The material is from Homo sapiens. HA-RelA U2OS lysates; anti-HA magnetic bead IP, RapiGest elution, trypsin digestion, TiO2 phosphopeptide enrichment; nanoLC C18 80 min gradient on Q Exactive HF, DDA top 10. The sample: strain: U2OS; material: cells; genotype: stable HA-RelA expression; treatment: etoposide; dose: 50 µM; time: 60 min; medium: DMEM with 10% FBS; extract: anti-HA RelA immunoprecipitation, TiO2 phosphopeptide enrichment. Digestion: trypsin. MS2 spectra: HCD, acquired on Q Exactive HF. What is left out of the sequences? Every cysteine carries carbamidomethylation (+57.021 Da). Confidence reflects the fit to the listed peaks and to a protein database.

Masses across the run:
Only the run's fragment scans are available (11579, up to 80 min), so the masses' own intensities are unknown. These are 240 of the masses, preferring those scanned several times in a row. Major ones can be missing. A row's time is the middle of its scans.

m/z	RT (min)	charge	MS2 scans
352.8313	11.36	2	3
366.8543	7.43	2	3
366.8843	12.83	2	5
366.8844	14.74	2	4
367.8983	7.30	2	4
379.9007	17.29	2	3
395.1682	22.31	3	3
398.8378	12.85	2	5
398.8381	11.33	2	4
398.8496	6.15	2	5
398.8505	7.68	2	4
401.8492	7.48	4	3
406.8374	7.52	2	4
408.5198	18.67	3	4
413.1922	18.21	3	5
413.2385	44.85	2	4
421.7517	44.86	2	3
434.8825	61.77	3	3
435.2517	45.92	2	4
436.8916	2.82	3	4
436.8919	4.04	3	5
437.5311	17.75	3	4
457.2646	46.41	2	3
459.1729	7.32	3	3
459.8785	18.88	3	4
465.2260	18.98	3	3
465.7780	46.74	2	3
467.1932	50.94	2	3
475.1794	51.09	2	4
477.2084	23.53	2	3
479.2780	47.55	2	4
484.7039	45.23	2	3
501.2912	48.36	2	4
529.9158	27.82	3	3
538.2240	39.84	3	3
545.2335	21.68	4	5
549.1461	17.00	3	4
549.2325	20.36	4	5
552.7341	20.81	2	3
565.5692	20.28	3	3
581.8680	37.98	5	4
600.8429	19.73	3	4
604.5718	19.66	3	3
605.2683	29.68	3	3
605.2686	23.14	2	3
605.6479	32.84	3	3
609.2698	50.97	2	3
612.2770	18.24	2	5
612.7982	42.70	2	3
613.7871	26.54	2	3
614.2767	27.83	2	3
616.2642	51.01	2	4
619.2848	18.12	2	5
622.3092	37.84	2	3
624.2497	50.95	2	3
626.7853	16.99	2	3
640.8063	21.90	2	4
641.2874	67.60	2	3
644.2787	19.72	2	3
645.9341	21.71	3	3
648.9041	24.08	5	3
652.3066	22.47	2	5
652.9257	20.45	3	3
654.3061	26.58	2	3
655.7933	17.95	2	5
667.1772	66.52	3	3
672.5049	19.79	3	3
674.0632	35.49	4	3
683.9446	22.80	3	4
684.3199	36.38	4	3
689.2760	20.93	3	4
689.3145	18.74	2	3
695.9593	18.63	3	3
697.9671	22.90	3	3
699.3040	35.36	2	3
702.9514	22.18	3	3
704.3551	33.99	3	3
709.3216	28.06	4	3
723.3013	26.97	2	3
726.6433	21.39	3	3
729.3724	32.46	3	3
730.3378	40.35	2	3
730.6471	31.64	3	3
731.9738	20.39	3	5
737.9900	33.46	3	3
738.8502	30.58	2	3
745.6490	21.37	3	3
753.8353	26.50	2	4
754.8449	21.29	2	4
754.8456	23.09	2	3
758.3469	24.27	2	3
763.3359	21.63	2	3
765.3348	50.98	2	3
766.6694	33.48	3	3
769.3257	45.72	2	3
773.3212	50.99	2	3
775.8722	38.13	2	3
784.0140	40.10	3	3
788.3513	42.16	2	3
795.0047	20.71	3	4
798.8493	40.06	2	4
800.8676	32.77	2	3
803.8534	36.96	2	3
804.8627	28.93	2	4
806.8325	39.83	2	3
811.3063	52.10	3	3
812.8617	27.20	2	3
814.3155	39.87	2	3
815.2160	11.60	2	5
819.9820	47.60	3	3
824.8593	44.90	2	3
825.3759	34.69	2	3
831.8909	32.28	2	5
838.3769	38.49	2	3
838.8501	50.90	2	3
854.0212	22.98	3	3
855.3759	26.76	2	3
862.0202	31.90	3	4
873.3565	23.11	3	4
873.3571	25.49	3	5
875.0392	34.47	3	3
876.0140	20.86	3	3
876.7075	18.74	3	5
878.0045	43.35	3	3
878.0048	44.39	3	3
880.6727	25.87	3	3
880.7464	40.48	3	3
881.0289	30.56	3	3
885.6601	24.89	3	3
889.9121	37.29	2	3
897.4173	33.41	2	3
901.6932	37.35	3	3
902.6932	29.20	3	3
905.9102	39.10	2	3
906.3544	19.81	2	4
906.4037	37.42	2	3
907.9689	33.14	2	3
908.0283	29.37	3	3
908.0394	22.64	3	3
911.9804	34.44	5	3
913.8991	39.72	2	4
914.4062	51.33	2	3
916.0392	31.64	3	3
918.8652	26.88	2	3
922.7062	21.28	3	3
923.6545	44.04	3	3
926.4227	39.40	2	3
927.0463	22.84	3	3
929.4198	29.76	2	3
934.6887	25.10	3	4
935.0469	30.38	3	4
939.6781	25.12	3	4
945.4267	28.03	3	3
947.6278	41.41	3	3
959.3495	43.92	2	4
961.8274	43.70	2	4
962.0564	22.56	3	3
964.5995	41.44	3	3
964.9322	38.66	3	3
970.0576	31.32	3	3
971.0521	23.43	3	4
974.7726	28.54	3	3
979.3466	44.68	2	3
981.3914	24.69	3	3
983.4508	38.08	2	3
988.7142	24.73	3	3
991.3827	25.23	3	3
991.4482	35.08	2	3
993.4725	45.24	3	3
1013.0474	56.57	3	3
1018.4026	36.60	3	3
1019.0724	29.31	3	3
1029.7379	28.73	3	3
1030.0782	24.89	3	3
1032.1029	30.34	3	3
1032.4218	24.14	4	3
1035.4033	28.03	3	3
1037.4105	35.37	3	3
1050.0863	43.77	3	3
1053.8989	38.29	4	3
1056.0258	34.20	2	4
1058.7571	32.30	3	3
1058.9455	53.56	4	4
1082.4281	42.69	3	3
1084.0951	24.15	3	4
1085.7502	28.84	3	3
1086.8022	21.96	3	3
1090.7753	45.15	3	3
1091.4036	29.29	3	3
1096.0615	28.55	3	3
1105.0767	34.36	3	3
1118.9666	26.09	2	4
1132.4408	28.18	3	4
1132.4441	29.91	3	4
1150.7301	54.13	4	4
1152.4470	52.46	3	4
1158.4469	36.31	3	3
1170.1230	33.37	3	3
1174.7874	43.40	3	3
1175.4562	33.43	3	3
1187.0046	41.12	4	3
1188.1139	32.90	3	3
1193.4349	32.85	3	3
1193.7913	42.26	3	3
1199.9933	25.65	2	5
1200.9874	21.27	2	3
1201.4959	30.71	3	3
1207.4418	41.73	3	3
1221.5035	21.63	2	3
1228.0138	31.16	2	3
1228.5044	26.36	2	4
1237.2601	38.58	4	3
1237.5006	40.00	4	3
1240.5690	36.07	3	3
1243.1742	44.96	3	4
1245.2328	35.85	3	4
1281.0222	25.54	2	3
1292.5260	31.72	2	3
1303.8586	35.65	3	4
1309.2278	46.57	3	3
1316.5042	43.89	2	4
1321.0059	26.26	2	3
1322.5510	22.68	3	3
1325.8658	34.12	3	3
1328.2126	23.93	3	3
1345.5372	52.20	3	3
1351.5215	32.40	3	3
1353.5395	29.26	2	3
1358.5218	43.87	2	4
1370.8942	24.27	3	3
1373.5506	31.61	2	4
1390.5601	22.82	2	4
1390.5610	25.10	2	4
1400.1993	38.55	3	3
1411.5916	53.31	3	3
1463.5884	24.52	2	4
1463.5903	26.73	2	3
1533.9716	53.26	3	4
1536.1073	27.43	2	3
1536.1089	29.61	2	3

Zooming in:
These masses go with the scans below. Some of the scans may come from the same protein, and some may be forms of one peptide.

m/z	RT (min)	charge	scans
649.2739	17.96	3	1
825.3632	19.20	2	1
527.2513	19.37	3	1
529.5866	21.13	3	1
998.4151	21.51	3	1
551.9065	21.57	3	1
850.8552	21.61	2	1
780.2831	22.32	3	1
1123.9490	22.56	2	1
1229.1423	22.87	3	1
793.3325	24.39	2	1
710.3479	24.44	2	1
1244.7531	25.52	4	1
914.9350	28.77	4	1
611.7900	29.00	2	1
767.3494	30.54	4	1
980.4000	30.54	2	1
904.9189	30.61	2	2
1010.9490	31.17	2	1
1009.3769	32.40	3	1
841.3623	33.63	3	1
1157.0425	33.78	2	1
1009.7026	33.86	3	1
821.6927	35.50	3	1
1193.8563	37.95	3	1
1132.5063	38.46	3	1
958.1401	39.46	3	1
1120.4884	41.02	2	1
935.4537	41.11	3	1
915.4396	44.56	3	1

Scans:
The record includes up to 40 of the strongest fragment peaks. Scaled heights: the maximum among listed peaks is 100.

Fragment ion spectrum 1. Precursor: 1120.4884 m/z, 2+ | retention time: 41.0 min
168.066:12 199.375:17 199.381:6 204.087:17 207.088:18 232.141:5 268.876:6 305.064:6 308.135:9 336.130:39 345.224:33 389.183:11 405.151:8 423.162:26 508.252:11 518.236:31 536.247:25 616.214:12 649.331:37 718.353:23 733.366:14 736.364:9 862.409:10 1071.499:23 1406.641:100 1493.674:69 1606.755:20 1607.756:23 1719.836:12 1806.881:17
Marked peaks: 232.141 (y2) | 345.224 (y3) | 733.366 (y6) | 862.409 (y7) | 1406.641 (y12) | 1493.674 (y13) | 1606.755 (y14) | 1719.836 (y15) | 1806.881 (y16) | 305.064 (b2) | 207.088 (b2-H3PO4) | 336.130 (b3-H3PO4) | 423.162 (b4-H3PO4) | 536.247 (b5-H3PO4) | 616.214 (b5-H2O) | 649.331 (b6-H3PO4) | 736.364 (b7-H3PO4) | 1071.499 (precursor-H3PO4 2+) | 1607.756 (y14 iso1)
Assignment: S(+79.97)HESLLSPCSTVECLDLGR
Est. probability: 99%
Protein: Ras GTPase-activating protein nGAP (RASAL2, Q9UJF2)

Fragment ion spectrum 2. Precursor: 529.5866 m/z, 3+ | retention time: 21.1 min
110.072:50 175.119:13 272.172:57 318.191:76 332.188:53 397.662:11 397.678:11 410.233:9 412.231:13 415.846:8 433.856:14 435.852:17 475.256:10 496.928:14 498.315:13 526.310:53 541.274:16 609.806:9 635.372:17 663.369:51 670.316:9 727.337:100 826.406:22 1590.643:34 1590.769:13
Marked peaks: 175.119 (y1) | 272.172 (y2) | 526.310 (b4) | 663.369 (b5) | 332.188 (b5 2+) | 410.233 (b7 2+) | 412.231 (y4-H3PO4) | 541.274 (y5-H3PO4) | 670.316 (y6-H3PO4) | 727.337 (y7-H3PO4) | 826.406 (y8-H3PO4) | 498.315 (a4) | 635.372 (a5) | 496.928 (precursor-H3PO4 3+) | 110.072 (imm. H)
Assignment: RIQQHVGEEAS(+79.97)PR
Est. probability: 99%
Protein: Rho guanine nucleotide exchange factor 40 (ARHGEF40, Q8TER5)

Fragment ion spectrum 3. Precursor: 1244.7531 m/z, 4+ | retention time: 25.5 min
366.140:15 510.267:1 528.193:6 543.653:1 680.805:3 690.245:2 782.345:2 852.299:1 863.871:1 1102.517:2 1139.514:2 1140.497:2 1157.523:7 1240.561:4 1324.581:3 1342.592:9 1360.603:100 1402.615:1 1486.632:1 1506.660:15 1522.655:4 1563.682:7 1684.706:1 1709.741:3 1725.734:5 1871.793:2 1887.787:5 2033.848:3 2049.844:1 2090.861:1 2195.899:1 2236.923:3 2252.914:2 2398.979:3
Marked peaks: no ion series assigned
Assignment: no peptide assigned

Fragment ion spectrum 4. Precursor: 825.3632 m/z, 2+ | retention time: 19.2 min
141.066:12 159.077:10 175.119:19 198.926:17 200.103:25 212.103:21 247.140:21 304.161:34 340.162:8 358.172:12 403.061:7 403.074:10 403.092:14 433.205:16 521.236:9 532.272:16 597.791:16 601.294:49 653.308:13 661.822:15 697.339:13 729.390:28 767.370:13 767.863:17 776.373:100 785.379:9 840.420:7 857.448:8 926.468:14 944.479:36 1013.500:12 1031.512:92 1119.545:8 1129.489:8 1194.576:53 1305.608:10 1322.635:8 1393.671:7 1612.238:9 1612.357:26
Marked peaks: 175.119 (y1) | 304.161 (y2) | 433.205 (y3) | 532.272 (y4) | 1129.489 (y9) | 159.077 (b2) | 358.172 (b4) | 521.236 (b5) | 601.294 (y5-H3PO4) | 729.390 (y6-H3PO4) | 857.448 (y7-H3PO4) | 944.479 (y8-H3PO4) | 1031.512 (y9-H3PO4) | 1194.576 (y10-H3PO4) | 597.791 (y10-H3PO4 2+) | 1322.635 (y11-H3PO4) | 661.822 (y11-H3PO4 2+) | 1393.671 (y12-H3PO4) | 697.339 (y12-H3PO4 2+) | 141.066 (b2-H2O) | 212.103 (b3-H2O) | 340.162 (b4-H2O) | 1119.545 (b11-H3PO4) | 776.373 (precursor-H3PO4 2+) | 200.103 (int. AQ)
Assignment: GTAQYSSQKS(+79.97)VEER
Est. probability: 99%
Protein: Plakophilin-2 (PKP2, Q99959)

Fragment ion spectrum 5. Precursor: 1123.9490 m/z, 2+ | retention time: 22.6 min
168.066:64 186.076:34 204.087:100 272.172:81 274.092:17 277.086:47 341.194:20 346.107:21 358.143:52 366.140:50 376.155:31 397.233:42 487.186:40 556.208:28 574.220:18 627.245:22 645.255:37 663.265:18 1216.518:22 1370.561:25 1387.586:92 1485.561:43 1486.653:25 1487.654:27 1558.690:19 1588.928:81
Marked peaks: 272.172 (y2) | 1485.561 (y14) | 376.155 (b3) | 663.265 (b6) | 341.194 (y3-H3PO4) | 1216.518 (y12-H3PO4) | 1387.586 (y14-H3PO4) | 1486.653 (y15-H3PO4) | 358.143 (b3-H2O) | 487.186 (b4-H2O) | 574.220 (b5-H2O) | 645.255 (b6-H2O) | 277.086 (int. M(+15.99)E) | 1487.654 (y15-H3PO4 iso1)
Assignment: EVM(+15.99)ESAVGNSSGSGQNEES(+79.97)PR
Est. probability: 90%
Protein: F-box only protein 28 (FBXO28, Q9NVF7)

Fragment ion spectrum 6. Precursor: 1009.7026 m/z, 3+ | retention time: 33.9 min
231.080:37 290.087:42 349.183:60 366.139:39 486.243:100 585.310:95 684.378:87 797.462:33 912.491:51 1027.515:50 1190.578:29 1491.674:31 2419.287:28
Marked peaks: 349.183 (y3) | 486.243 (y4) | 585.310 (y5) | 684.378 (y6) | 797.462 (y7) | 912.491 (y8) | 1027.515 (y9) | 1190.578 (y10) | 1491.674 (y13)
Assignment: SGPCSSSSDS(+79.97)DSGDEGDEYDDIVVHSSR via the M+1 peak
Est. probability: 15%
Could also be: SGPCSSSS(+79.97)DSDSGDEGDEYDDIVVHSSR via the M+1 peak (15%); SGPCS(+79.97)SSSDSDSGDEGDEYDDIVVHSSR via the M+1 peak (15%); SGPCSS(+79.97)SSDSDSGDEGDEYDDIVVHSSR via the M+1 peak (15%); something unlisted (40%)
Protein: NF-kappa-B inhibitor beta (NFKBIB, Q15653), if the peptide is right

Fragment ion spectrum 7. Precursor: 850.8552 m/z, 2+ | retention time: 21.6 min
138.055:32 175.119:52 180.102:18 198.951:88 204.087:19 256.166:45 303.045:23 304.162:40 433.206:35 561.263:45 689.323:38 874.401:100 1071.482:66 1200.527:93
Marked peaks: 175.119 (y1) | 304.162 (y2) | 433.206 (y3) | 561.263 (y4) | 689.323 (y5) | 874.401 (y7) | 256.166 (b3) | 1071.482 (y9-H3PO4) | 1200.527 (y10-H3PO4)
Assignment: AALM(+15.99)ES(+79.97)QGQQQEER
Est. probability: 99%
Protein: Nuclear mitotic apparatus protein 1 (NUMA1, Q14980)

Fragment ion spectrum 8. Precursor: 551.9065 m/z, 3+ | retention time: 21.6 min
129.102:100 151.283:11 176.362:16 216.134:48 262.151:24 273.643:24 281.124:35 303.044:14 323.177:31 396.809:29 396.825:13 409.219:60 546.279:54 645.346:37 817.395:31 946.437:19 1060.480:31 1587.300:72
Marked peaks: 262.151 (y2) | 409.219 (y3) | 546.279 (y4) | 273.643 (y4 2+) | 645.346 (y5) | 323.177 (y5 2+) | 817.395 (y7) | 946.437 (y8) | 1060.480 (y9) | 216.134 (b2)
Assignment: SKS(+79.97)PNNEGDVHFSR
Est. probability: 95%
Protein: Zinc finger and BTB domain-containing protein 38 (ZBTB38, Q8NAP3)

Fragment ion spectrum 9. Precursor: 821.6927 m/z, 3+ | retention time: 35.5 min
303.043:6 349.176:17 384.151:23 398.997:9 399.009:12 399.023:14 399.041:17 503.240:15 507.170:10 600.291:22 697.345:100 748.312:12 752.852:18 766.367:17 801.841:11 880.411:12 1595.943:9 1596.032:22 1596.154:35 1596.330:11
Marked peaks: 503.240 (y4) | 600.291 (y5) | 697.345 (y6) | 349.176 (y6 2+) | 801.841 (y14 2+) | 507.170 (b4) | 748.312 (b6) | 766.367 (y7-H3PO4) | 880.411 (y8-H3PO4) | 752.852 (y14-H3PO4 2+) | 384.151 (int. PNGD)
Assignment: AM(+15.99)QCIQIPNGDLQNS(+79.97)PPPACR
Est. probability: 90%
Protein: StAR-related lipid transfer protein 13 (STARD13, Q9Y3M8)

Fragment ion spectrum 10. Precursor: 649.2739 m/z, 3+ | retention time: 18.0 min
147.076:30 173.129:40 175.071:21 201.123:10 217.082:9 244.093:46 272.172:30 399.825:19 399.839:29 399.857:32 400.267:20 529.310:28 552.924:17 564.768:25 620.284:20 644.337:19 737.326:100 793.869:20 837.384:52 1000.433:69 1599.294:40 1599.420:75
Marked peaks: 272.172 (y2) | 400.267 (y3) | 529.310 (y4) | 644.337 (y5) | 175.071 (b2) | 1000.433 (y9-H3PO4) | 564.768 (y10-H3PO4 2+) | 737.326 (y13-H3PO4 2+) | 793.869 (y14-H3PO4 2+) | 837.384 (y15-H3PO4 2+) | 244.093 (b3-H2O) | 147.076 (a2) | 173.129 (int. SI-CO) | 201.123 (int. SI) | 217.082 (int. SE)
Assignment: SSSISEEKGDS(+79.97)DDEKPR
Est. probability: 99%
Protein: Apoptotic chromatin condensation inducer in the nucleus (ACIN1, Q9UKV3)

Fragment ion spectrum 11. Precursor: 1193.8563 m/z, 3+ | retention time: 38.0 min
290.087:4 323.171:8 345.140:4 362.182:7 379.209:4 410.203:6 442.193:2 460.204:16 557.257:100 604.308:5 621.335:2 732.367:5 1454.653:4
Marked peaks: 460.204 (y4) | 557.257 (y5) | 379.209 (b3) | 621.335 (b5) | 345.140 (y3-H2O) | 442.193 (y4-H2O) | 362.182 (b3-NH3) | 604.308 (b5-NH3) | 732.367 (b7-NH3) | 323.171 (int. QPP) | 410.203 (int. PPQS)
Assignment: QLHLEGAS(+79.97)LELSDDDTESKTSDVNETQPPQSE
Est. probability: 10%
Could also be: QLHLEGASLELSDDDTESKTS(+79.97)DVNETQPPQSE (10%); QLHLEGASLELSDDDTES(+79.97)KTSDVNETQPPQSE (10%); QLHLEGASLELS(+79.97)DDDTESKTSDVNETQPPQSE (10%); something unlisted (60%)
Protein: Myosin-10 (MYH10, P35580), if the peptide is right

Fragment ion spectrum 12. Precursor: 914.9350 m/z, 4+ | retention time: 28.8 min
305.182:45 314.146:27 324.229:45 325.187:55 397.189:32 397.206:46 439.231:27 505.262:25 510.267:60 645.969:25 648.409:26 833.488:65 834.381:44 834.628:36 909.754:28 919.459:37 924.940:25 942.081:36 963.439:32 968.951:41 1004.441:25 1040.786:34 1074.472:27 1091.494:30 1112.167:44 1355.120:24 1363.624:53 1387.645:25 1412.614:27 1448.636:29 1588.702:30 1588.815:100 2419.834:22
Marked peaks: 305.182 (y3) | 505.262 (y5) | 963.439 (y9) | 1091.494 (y10) | 1387.645 (y13) | 645.969 (y17 3+) | 1412.614 (y25 2+) | 942.081 (y25 3+) | 324.229 (b3) | 648.409 (b6) | 833.488 (b8) | 1074.472 (y10-NH3) | 919.459 (y17-H3PO4 2+) | 1363.624 (y25-H3PO4 2+) | 314.146 (int. QNA) | 325.187 (int. PVQ) | 439.231 (int. PVQN) | 510.267 (int. PVQNA)
Assignment: LPLPVQNAPSETSEEEPKRS(+79.97)PAQQESNQAEASK
Est. probability: 85%
Could also be: something unlisted (15%)
Protein: Forkhead box protein M1 (FOXM1, Q08050)

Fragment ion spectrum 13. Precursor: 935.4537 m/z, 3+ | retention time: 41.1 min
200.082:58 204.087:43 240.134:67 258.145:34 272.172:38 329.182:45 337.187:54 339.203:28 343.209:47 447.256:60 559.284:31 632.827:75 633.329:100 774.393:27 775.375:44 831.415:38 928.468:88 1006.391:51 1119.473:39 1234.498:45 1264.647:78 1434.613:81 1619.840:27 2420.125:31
Marked peaks: 343.209 (y3) | 774.393 (y7) | 831.415 (y8) | 928.468 (y9) | 258.145 (b3) | 329.182 (b4) | 1264.647 (y13-H3PO4) | 632.827 (y13-H3PO4 2+) | 240.134 (b3-H2O) | 633.329 (y13-H3PO4 2+ iso1)
Assignment: ASVAVSSFEHAGPSLPGLS(+79.97)PGACSLPAR via the M+2 peak
Est. probability: 90%
Protein: Rho guanine nucleotide exchange factor 40 (ARHGEF40, Q8TER5)

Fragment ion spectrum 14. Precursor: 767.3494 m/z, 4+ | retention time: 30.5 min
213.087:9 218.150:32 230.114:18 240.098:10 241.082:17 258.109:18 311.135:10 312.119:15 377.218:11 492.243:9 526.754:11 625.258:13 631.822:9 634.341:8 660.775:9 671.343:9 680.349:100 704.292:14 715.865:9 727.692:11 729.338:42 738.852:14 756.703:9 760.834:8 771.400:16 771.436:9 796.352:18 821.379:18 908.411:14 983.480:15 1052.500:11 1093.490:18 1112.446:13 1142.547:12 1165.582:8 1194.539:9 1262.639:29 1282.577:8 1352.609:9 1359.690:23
Marked peaks: 218.150 (y2) | 634.341 (y6) | 771.400 (y7) | 983.480 (y9) | 492.243 (y9 2+) | 729.338 (y13 2+) | 258.109 (b2) | 1052.500 (y10-H3PO4) | 526.754 (y10-H3PO4 2+) | 1165.582 (y11-H3PO4) | 1262.639 (y12-H3PO4) | 631.822 (y12-H3PO4 2+) | 1359.690 (y13-H3PO4) | 680.349 (y13-H3PO4 2+) | 715.865 (y14-H3PO4 2+) | 240.098 (b2-H2O) | 241.082 (b2-NH3) | 311.135 (b3-H2O) | 312.119 (b3-NH3) | 1112.446 (b11-H2O) | 625.258 (b12-H2O 2+) | 660.775 (b13-H2O 2+) | 704.292 (b14-H2O 2+) | 760.834 (b15-H2O 2+) | 796.352 (b16-H2O 2+) | 230.114 (a2) | 213.087 (int. PD)
Assignment: QEASTGQSPEDHASLAPPLS(+79.97)PDHSSLEAK
Est. probability: 90%
Protein: Nestin (NES, P48681)

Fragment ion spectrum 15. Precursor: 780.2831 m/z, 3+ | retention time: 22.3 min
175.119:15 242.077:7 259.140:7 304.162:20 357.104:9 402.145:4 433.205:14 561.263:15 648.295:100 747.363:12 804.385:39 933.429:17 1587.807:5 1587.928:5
Marked peaks: 175.119 (y1) | 304.162 (y2) | 433.205 (y3) | 561.263 (y4) | 648.295 (y5) | 747.363 (y6) | 804.385 (y7) | 933.429 (y8) | 402.145 (b4)
Assignment: SGPCSSSSDSDS(+79.97)GDEGVSQEER
Est. probability: 15%
Could also be: SGPCSSSSDS(+79.97)DSGDEGVSQEER (15%); SGPCSSS(+79.97)SDSDSGDEGVSQEER (15%); SGPCSSSS(+79.97)DSDSGDEGVSQEER (15%); something unlisted (40%)
Protein: a variant or close relative of NF-kappa-B inhibitor beta (NFKBIB, Q15653), if the peptide is right

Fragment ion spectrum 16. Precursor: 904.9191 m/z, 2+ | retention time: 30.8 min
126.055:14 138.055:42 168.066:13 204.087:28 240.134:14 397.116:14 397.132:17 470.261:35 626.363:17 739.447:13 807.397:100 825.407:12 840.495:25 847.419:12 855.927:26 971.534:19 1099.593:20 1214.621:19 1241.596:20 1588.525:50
Marked peaks: 470.261 (y4) | 626.363 (y5) | 739.447 (y6) | 840.495 (y7) | 971.534 (y8) | 1099.593 (y9) | 1214.621 (y10) | 240.134 (b3-H3PO4) | 1241.596 (b11-H3PO4) | 855.927 (precursor-H3PO4 2+)
Assignment: S(+79.97)LGEQDQMTLRPPEK
Est. probability: 99%
Protein: Nestin (NES, P48681)

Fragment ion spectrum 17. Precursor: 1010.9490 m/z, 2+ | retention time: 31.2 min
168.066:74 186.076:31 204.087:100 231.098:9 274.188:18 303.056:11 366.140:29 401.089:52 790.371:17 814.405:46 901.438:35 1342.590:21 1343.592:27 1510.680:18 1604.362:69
Marked peaks: 274.188 (y2) | 814.405 (y8) | 901.438 (y9) | 231.098 (b2) | 790.371 (y16-H3PO4 2+)
Assignment: TELPS(+79.97)PESAQSPSPSGDVR
Est. probability: 55%
Could also be: TELPSPES(+79.97)AQSPSPSGDVR (35%)
Protein: Microtubule-associated serine/threonine-protein kinase 4 (MAST4, O15021)

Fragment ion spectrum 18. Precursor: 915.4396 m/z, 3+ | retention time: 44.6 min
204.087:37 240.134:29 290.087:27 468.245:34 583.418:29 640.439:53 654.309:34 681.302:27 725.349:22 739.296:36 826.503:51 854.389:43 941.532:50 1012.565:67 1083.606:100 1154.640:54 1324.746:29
Marked peaks: 583.418 (y5) | 640.439 (y6) | 826.503 (y8) | 941.532 (y9) | 1012.565 (y10) | 1083.606 (y11) | 1154.640 (y12) | 1324.746 (y14) | 240.134 (b3) | 468.245 (b5) | 654.309 (b7) | 725.349 (b8) | 854.389 (b9)
Assignment: APAVEADAESS(+79.97)PSQGLAAADGEGPLLLK
Est. probability: 70%
Could also be: APAVEADAESSPS(+79.97)QGLAAADGEGPLLLK (15%); APAVEADAES(+79.97)SPSQGLAAADGEGPLLLK (5%)
Protein: DDB1- and CUL4-associated factor 12-like protein 1 (DCAF12L1, Q5VU92)

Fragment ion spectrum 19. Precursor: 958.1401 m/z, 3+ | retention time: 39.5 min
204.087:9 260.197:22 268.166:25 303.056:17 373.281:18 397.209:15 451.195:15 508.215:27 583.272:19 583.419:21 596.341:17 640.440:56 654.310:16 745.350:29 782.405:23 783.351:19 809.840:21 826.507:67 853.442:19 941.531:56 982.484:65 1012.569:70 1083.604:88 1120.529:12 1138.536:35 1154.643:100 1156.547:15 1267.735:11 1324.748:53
Marked peaks: 260.197 (y2) | 373.281 (y3) | 583.419 (y5) | 640.440 (y6) | 826.507 (y8) | 941.531 (y9) | 1012.569 (y10) | 1083.604 (y11) | 1154.643 (y12) | 1267.735 (y13) | 1324.748 (y14) | 596.341 (b6) | 782.405 (b8) | 853.442 (b9) | 982.484 (b10) | 1138.536 (b12-H3PO4) | 268.166 (int. PAV) | 397.209 (int. PAVE) | 583.272 (int. PAVEAD)
Assignment: KAPAVEADAESS(+79.97)PSQGLAAADGEGPLLLK
Est. probability: 45%
Could also be: KAPAVEADAESSPS(+79.97)QGLAAADGEGPLLLK (40%); KAPAVEADAES(+79.97)SPSQGLAAADGEGPLLLK (10%)
Protein: DDB1- and CUL4-associated factor 12-like protein 1 (DCAF12L1, Q5VU92)

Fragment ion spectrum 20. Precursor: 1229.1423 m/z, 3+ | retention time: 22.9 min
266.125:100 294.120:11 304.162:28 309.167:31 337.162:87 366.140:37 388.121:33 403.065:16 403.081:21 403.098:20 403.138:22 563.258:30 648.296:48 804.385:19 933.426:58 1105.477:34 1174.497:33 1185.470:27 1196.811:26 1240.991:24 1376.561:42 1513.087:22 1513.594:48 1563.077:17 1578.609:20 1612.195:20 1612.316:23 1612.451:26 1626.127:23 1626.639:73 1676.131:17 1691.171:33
Marked peaks: 304.162 (y2) | 648.296 (y5) | 804.385 (y7) | 933.426 (y8) | 1105.477 (y10) | 266.125 (b3) | 337.162 (b4) | 563.258 (b6) | 1563.077 (b31 2+) | 1174.497 (y11-H3PO4) | 1376.561 (y13-H3PO4) | 1578.609 (y15-H3PO4) | 1513.087 (y29-H3PO4 2+) | 1626.127 (y31-H3PO4 2+) | 309.167 (a4) | 1513.594 (y29-H3PO4 2+ iso1) | 1626.639 (y31-H3PO4 2+ iso1)
Assignment: AHGAPEPEGEDEKSGPCSSSSDSDS(+79.97)GDEGVSQEER
Est. probability: 85%
Could also be: something unlisted (15%)
Protein: a variant or close relative of NF-kappa-B inhibitor beta (NFKBIB, Q15653)

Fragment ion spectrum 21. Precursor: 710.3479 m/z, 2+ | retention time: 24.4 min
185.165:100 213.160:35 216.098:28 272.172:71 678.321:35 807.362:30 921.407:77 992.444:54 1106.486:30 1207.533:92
Marked peaks: no ion series assigned
Assignment: unidentified

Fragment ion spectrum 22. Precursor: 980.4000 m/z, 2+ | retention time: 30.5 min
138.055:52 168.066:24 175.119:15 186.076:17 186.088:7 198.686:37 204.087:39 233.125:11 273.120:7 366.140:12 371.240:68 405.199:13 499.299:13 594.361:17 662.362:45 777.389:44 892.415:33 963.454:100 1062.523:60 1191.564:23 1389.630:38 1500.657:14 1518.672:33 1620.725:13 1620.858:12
Marked peaks: 175.119 (y1) | 371.240 (y3) | 499.299 (y4) | 662.362 (y5) | 777.389 (y6) | 892.415 (y7) | 963.454 (y8) | 1062.523 (y9) | 1191.564 (y10) | 1389.630 (y12-H3PO4) | 1518.672 (y13-H3PO4) | 186.088 (int. GQ) | 273.120 (int. SGQ)
Assignment: ASGQES(+79.97)EEVADDYQPVR
Est. probability: 99%
Protein: E3 ubiquitin-protein ligase RNF168 (RNF168, Q8IYW5)

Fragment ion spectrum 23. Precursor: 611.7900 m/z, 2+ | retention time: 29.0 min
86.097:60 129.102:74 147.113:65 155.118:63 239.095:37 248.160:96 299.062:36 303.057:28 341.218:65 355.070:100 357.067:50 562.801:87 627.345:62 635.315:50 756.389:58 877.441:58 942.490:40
Marked peaks: 147.113 (y1) | 248.160 (y2) | 627.345 (y5) | 756.389 (y6) | 942.490 (y8) | 129.102 (y1-H2O) | 635.315 (b6-H3PO4) | 877.441 (b8-H3PO4) | 562.801 (precursor-H3PO4 2+) | 86.097 (imm. L/I)
Assignment: S(+79.97)LSVEHLETK
Est. probability: 99%
Protein: Tyrosine-protein phosphatase non-receptor type 3 (PTPN3, P26045)

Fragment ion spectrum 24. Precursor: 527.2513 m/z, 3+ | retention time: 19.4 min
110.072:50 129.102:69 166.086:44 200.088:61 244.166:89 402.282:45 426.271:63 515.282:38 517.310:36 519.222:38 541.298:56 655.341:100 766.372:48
Marked peaks: 244.166 (y2) | 129.102 (b2 2+) | 515.282 (b4) | 426.271 (y4-H3PO4) | 541.298 (y5-H3PO4) | 655.341 (y6-H3PO4)
Assignment: KKEEPSQNDIS(+79.97)PK
Est. probability: 99%
Protein: Nucleolar RNA helicase 2 (DDX21, Q9NR30)

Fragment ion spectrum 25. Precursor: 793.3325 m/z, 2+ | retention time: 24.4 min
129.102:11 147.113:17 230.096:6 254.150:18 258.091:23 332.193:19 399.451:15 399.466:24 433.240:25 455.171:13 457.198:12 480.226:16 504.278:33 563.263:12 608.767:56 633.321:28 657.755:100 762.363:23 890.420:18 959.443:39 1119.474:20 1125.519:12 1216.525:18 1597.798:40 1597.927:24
Marked peaks: 147.113 (y1) | 332.193 (y4) | 433.240 (y5) | 504.278 (y6) | 633.321 (y7) | 762.363 (y8) | 890.420 (y9) | 657.755 (y12 2+) | 129.102 (y1-H2O) | 959.443 (y10-H3PO4) | 480.226 (y10-H3PO4 2+) | 1119.474 (y11-H3PO4) | 1216.525 (y12-H3PO4) | 608.767 (y12-H3PO4 2+) | 254.150 (b3-H2O) | 230.096 (int. PC-CO) | 258.091 (int. PC)
Assignment: ASLPCS(+79.97)QEEATGGAK
Est. probability: 99%
Protein: Serine/threonine-protein kinase haspin (HASPIN, Q8TF76)

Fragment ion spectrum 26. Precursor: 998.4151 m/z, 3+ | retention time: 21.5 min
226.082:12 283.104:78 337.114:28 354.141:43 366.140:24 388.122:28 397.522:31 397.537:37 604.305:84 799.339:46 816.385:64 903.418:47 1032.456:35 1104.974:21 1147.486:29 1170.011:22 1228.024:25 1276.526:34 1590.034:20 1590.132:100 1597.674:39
Marked peaks: 604.305 (y6) | 816.385 (y8) | 903.418 (y9) | 1032.456 (y10) | 1147.486 (y11) | 1276.526 (y12) | 1597.674 (y15) | 799.339 (y15 2+) | 1170.011 (y21 2+) | 226.082 (b2) | 283.104 (b3) | 354.141 (b4) | 337.114 (b4-NH3)
Assignment: (-17.03)-QNGAGEDNQQENKPSHEDESPDGAVSDR
Est. probability: 90%
Protein: Zinc finger protein 532 (ZNF532, Q9HCE3)

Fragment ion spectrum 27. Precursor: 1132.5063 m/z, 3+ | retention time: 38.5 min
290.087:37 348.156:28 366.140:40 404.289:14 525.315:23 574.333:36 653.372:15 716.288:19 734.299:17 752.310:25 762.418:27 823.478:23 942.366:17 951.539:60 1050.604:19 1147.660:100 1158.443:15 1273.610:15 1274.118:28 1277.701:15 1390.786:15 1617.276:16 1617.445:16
Marked peaks: 525.315 (y4) | 653.372 (y5) | 823.478 (y7) | 951.539 (y9) | 1050.604 (y10) | 1147.660 (y11) | 574.333 (y11 2+) | 348.156 (b3) | 752.310 (b7) | 1273.610 (y24-H3PO4 2+) | 734.299 (b7-H2O) | 1274.118 (y24-H3PO4 2+ iso1)
Assignment: SPYSSTEPLCS(+79.97)PSESDSDLEPVGAGIQHLQK
Est. probability: 50%
Could also be: SPYSSTEPLCSPSESDS(+79.97)DLEPVGAGIQHLQK (15%); SPYSSTEPLCSPSES(+79.97)DSDLEPVGAGIQHLQK (15%); SPYSSTEPLCSPS(+79.97)ESDSDLEPVGAGIQHLQK (10%)
Protein: Protein PIMREG (PIMREG, Q9BSJ6)

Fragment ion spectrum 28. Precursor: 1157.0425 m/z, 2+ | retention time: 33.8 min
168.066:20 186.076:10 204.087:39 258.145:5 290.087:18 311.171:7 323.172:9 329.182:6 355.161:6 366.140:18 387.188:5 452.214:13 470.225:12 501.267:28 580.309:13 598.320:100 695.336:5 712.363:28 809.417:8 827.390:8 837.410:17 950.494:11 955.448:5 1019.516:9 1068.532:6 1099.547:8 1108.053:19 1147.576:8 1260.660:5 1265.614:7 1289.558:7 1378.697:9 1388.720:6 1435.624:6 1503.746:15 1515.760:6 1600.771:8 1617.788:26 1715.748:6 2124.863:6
Marked peaks: 501.267 (y4) | 598.320 (y5) | 712.363 (y6) | 827.390 (y7) | 955.448 (y8) | 1068.532 (y9) | 329.182 (b3) | 837.410 (b7) | 950.494 (b8) | 258.145 (y2-H2O) | 387.188 (y3-NH3) | 580.309 (y5-H2O) | 695.336 (y6-NH3) | 1265.614 (y11-H3PO4) | 1378.697 (y12-H3PO4) | 1515.760 (y13-H3PO4) | 311.171 (b3-H2O) | 1019.516 (b9-H3PO4) | 1147.576 (b10-H3PO4) | 1260.660 (b11-H3PO4) | 1388.720 (b12-H3PO4) | 1503.746 (b13-H3PO4) | 1617.788 (b14-H3PO4) | 809.417 (a7) | 1108.053 (precursor-H3PO4 2+) | 323.172 (int. PPQ) | 355.161 (int. PQE) | 452.214 (int. PPQE)
Assignment: LSQLEEHLS(+79.97)QLQDNPPQEK
Est. probability: 99%
Protein: Nuclear mitotic apparatus protein 1 (NUMA1, Q14980)

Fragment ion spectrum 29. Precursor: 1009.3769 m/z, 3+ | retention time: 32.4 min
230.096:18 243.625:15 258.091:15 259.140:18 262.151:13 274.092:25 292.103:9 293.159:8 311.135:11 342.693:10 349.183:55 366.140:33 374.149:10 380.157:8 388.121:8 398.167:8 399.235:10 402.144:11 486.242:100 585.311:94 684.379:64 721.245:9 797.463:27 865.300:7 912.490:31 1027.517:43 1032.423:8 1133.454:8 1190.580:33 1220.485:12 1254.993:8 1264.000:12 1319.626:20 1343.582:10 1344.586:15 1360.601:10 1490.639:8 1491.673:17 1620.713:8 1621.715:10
Marked peaks: 262.151 (y2) | 349.183 (y3) | 486.242 (y4) | 243.625 (y4 2+) | 585.311 (y5) | 293.159 (y5 2+) | 684.379 (y6) | 342.693 (y6 2+) | 797.463 (y7) | 399.235 (y7 2+) | 912.490 (y8) | 1027.517 (y9) | 1190.580 (y10) | 1319.626 (y11) | 1491.673 (y13) | 1620.713 (y14) | 402.144 (b4) | 865.300 (b9) | 1032.423 (y19-H3PO4 2+) | 1133.454 (y21-H3PO4 2+) | 1220.485 (y23-H3PO4 2+) | 1264.000 (y24-H3PO4 2+) | 374.149 (a4) | 230.096 (int. PC-CO) | 258.091 (int. PC) | 1621.715 (y14 iso1)
Assignment: SGPCSSSSDS(+79.97)DSGDEGDEYDDIVVHSSR
Est. probability: 50%
Could also be: SGPCSSSSDSDS(+79.97)GDEGDEYDDIVVHSSR (45%)
Protein: NF-kappa-B inhibitor beta (NFKBIB, Q15653)

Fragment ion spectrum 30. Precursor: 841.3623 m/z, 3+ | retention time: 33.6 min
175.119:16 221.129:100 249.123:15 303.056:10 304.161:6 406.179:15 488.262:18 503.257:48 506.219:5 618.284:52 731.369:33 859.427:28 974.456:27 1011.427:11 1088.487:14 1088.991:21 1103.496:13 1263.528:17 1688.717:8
Marked peaks: 175.119 (y1) | 304.161 (y2) | 503.257 (y4) | 618.284 (y5) | 731.369 (y6) | 859.427 (y7) | 974.456 (y8) | 1103.496 (y9) | 1263.528 (y10) | 1688.717 (y14) | 249.123 (b2) | 1088.487 (y19-H3PO4 2+) | 221.129 (a2) | 1088.991 (y19-H3PO4 2+ iso1)
Assignment: TFPLAHS(+79.97)PQAECEDQLDAQER
Est. probability: 99%
Protein: KAT8 regulatory NSL complex subunit 1 (KANSL1, Q7Z3B3)

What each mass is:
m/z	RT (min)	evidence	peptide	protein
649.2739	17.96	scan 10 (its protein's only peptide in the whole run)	SSSISEEKGDS(+79.97)DDEKPR	ACIN1 (rests on one peptide)
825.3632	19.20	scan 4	GTAQYSSQKS(+79.97)VEER	PKP2
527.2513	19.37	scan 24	KKEEPSQNDIS(+79.97)PK	DDX21
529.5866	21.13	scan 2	RIQQHVGEEAS(+79.97)PR	ARHGEF40
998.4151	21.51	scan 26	(-17.03)-QNGAGEDNQQENKPSHEDESPDGAVSDR	ZNF532
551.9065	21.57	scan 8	SKS(+79.97)PNNEGDVHFSR	ZBTB38
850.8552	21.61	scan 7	AALM(+15.99)ES(+79.97)QGQQQEER	NUMA1
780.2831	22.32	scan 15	SGPCSSSSDSDS(+79.97)GDEGVSQEER (only a guess)	a variant or close relative of NFKBIB, if the peptide is right
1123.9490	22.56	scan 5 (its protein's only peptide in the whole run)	EVM(+15.99)ESAVGNSSGSGQNEES(+79.97)PR	FBXO28 (rests on one peptide)
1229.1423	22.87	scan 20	AHGAPEPEGEDEKSGPCSSSSDSDS(+79.97)GDEGVSQEER	a variant or close relative of NFKBIB
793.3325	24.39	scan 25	ASLPCS(+79.97)QEEATGGAK	HASPIN
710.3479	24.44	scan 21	unlabelled	-
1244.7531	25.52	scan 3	unlabelled	-
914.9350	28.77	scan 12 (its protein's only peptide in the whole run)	LPLPVQNAPSETSEEEPKRS(+79.97)PAQQESNQAEASK	FOXM1 (rests on one peptide)
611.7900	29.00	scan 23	S(+79.97)LSVEHLETK	PTPN3
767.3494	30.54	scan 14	QEASTGQSPEDHASLAPPLS(+79.97)PDHSSLEAK	NES
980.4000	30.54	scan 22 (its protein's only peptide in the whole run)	ASGQES(+79.97)EEVADDYQPVR	RNF168 (rests on one peptide)
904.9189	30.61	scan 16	S(+79.97)LGEQDQMTLRPPEK	NES
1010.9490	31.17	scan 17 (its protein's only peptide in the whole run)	TELPS(+79.97)PESAQSPSPSGDVR (site uncertain)	MAST4 (rests on one peptide)
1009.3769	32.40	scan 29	SGPCSSSSDS(+79.97)DSGDEGDEYDDIVVHSSR (site uncertain)	NFKBIB
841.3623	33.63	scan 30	TFPLAHS(+79.97)PQAECEDQLDAQER	KANSL1
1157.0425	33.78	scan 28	LSQLEEHLS(+79.97)QLQDNPPQEK	NUMA1
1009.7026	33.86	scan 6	SGPCSSSSDS(+79.97)DSGDEGDEYDDIVVHSSR via the M+1 peak (only a guess)	NFKBIB, if the peptide is right
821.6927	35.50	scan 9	AM(+15.99)QCIQIPNGDLQNS(+79.97)PPPACR	STARD13
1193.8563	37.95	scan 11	QLHLEGAS(+79.97)LELSDDDTESKTSDVNETQPPQSE (only a guess)	MYH10, if the peptide is right
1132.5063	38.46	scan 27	SPYSSTEPLCS(+79.97)PSESDSDLEPVGAGIQHLQK (site uncertain)	PIMREG
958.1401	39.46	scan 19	KAPAVEADAESS(+79.97)PSQGLAAADGEGPLLLK (site uncertain)	DCAF12L1
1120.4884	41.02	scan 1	S(+79.97)HESLLSPCSTVECLDLGR	RASAL2
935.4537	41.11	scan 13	ASVAVSSFEHAGPSLPGLS(+79.97)PGACSLPAR via the M+2 peak	ARHGEF40
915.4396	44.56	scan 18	APAVEADAESS(+79.97)PSQGLAAADGEGPLLLK (site uncertain)	DCAF12L1

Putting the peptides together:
- Scans 2 and 13: 2 peptides of Rho guanine nucleotide exchange factor 40 (ARHGEF40, Q8TER5). These scans cover residues 951-963 and 1420-1447 of its 1519 residues.
- Scans 7 and 28: 2 peptides of Nuclear mitotic apparatus protein 1 (NUMA1, Q14980). These scans cover residues 387-405 and 986-999 of its 2115 residues.
- Scans 14 and 16: 2 peptides of Nestin (NES, P48681). These scans cover residues 452-480 and 768-782 of its 1621 residues.
- Scans 18 and 19: 2 peptides of DDB1- and CUL4-associated factor 12-like protein 1 (DCAF12L1, Q5VU92). These scans cover residues 12-40 of its 463 residues.
- Scans 20 and 29: 2 peptides of NF-kappa-B inhibitor beta (NFKBIB, Q15653) or of its close relatives. Scans 6 and 15 may belong here too.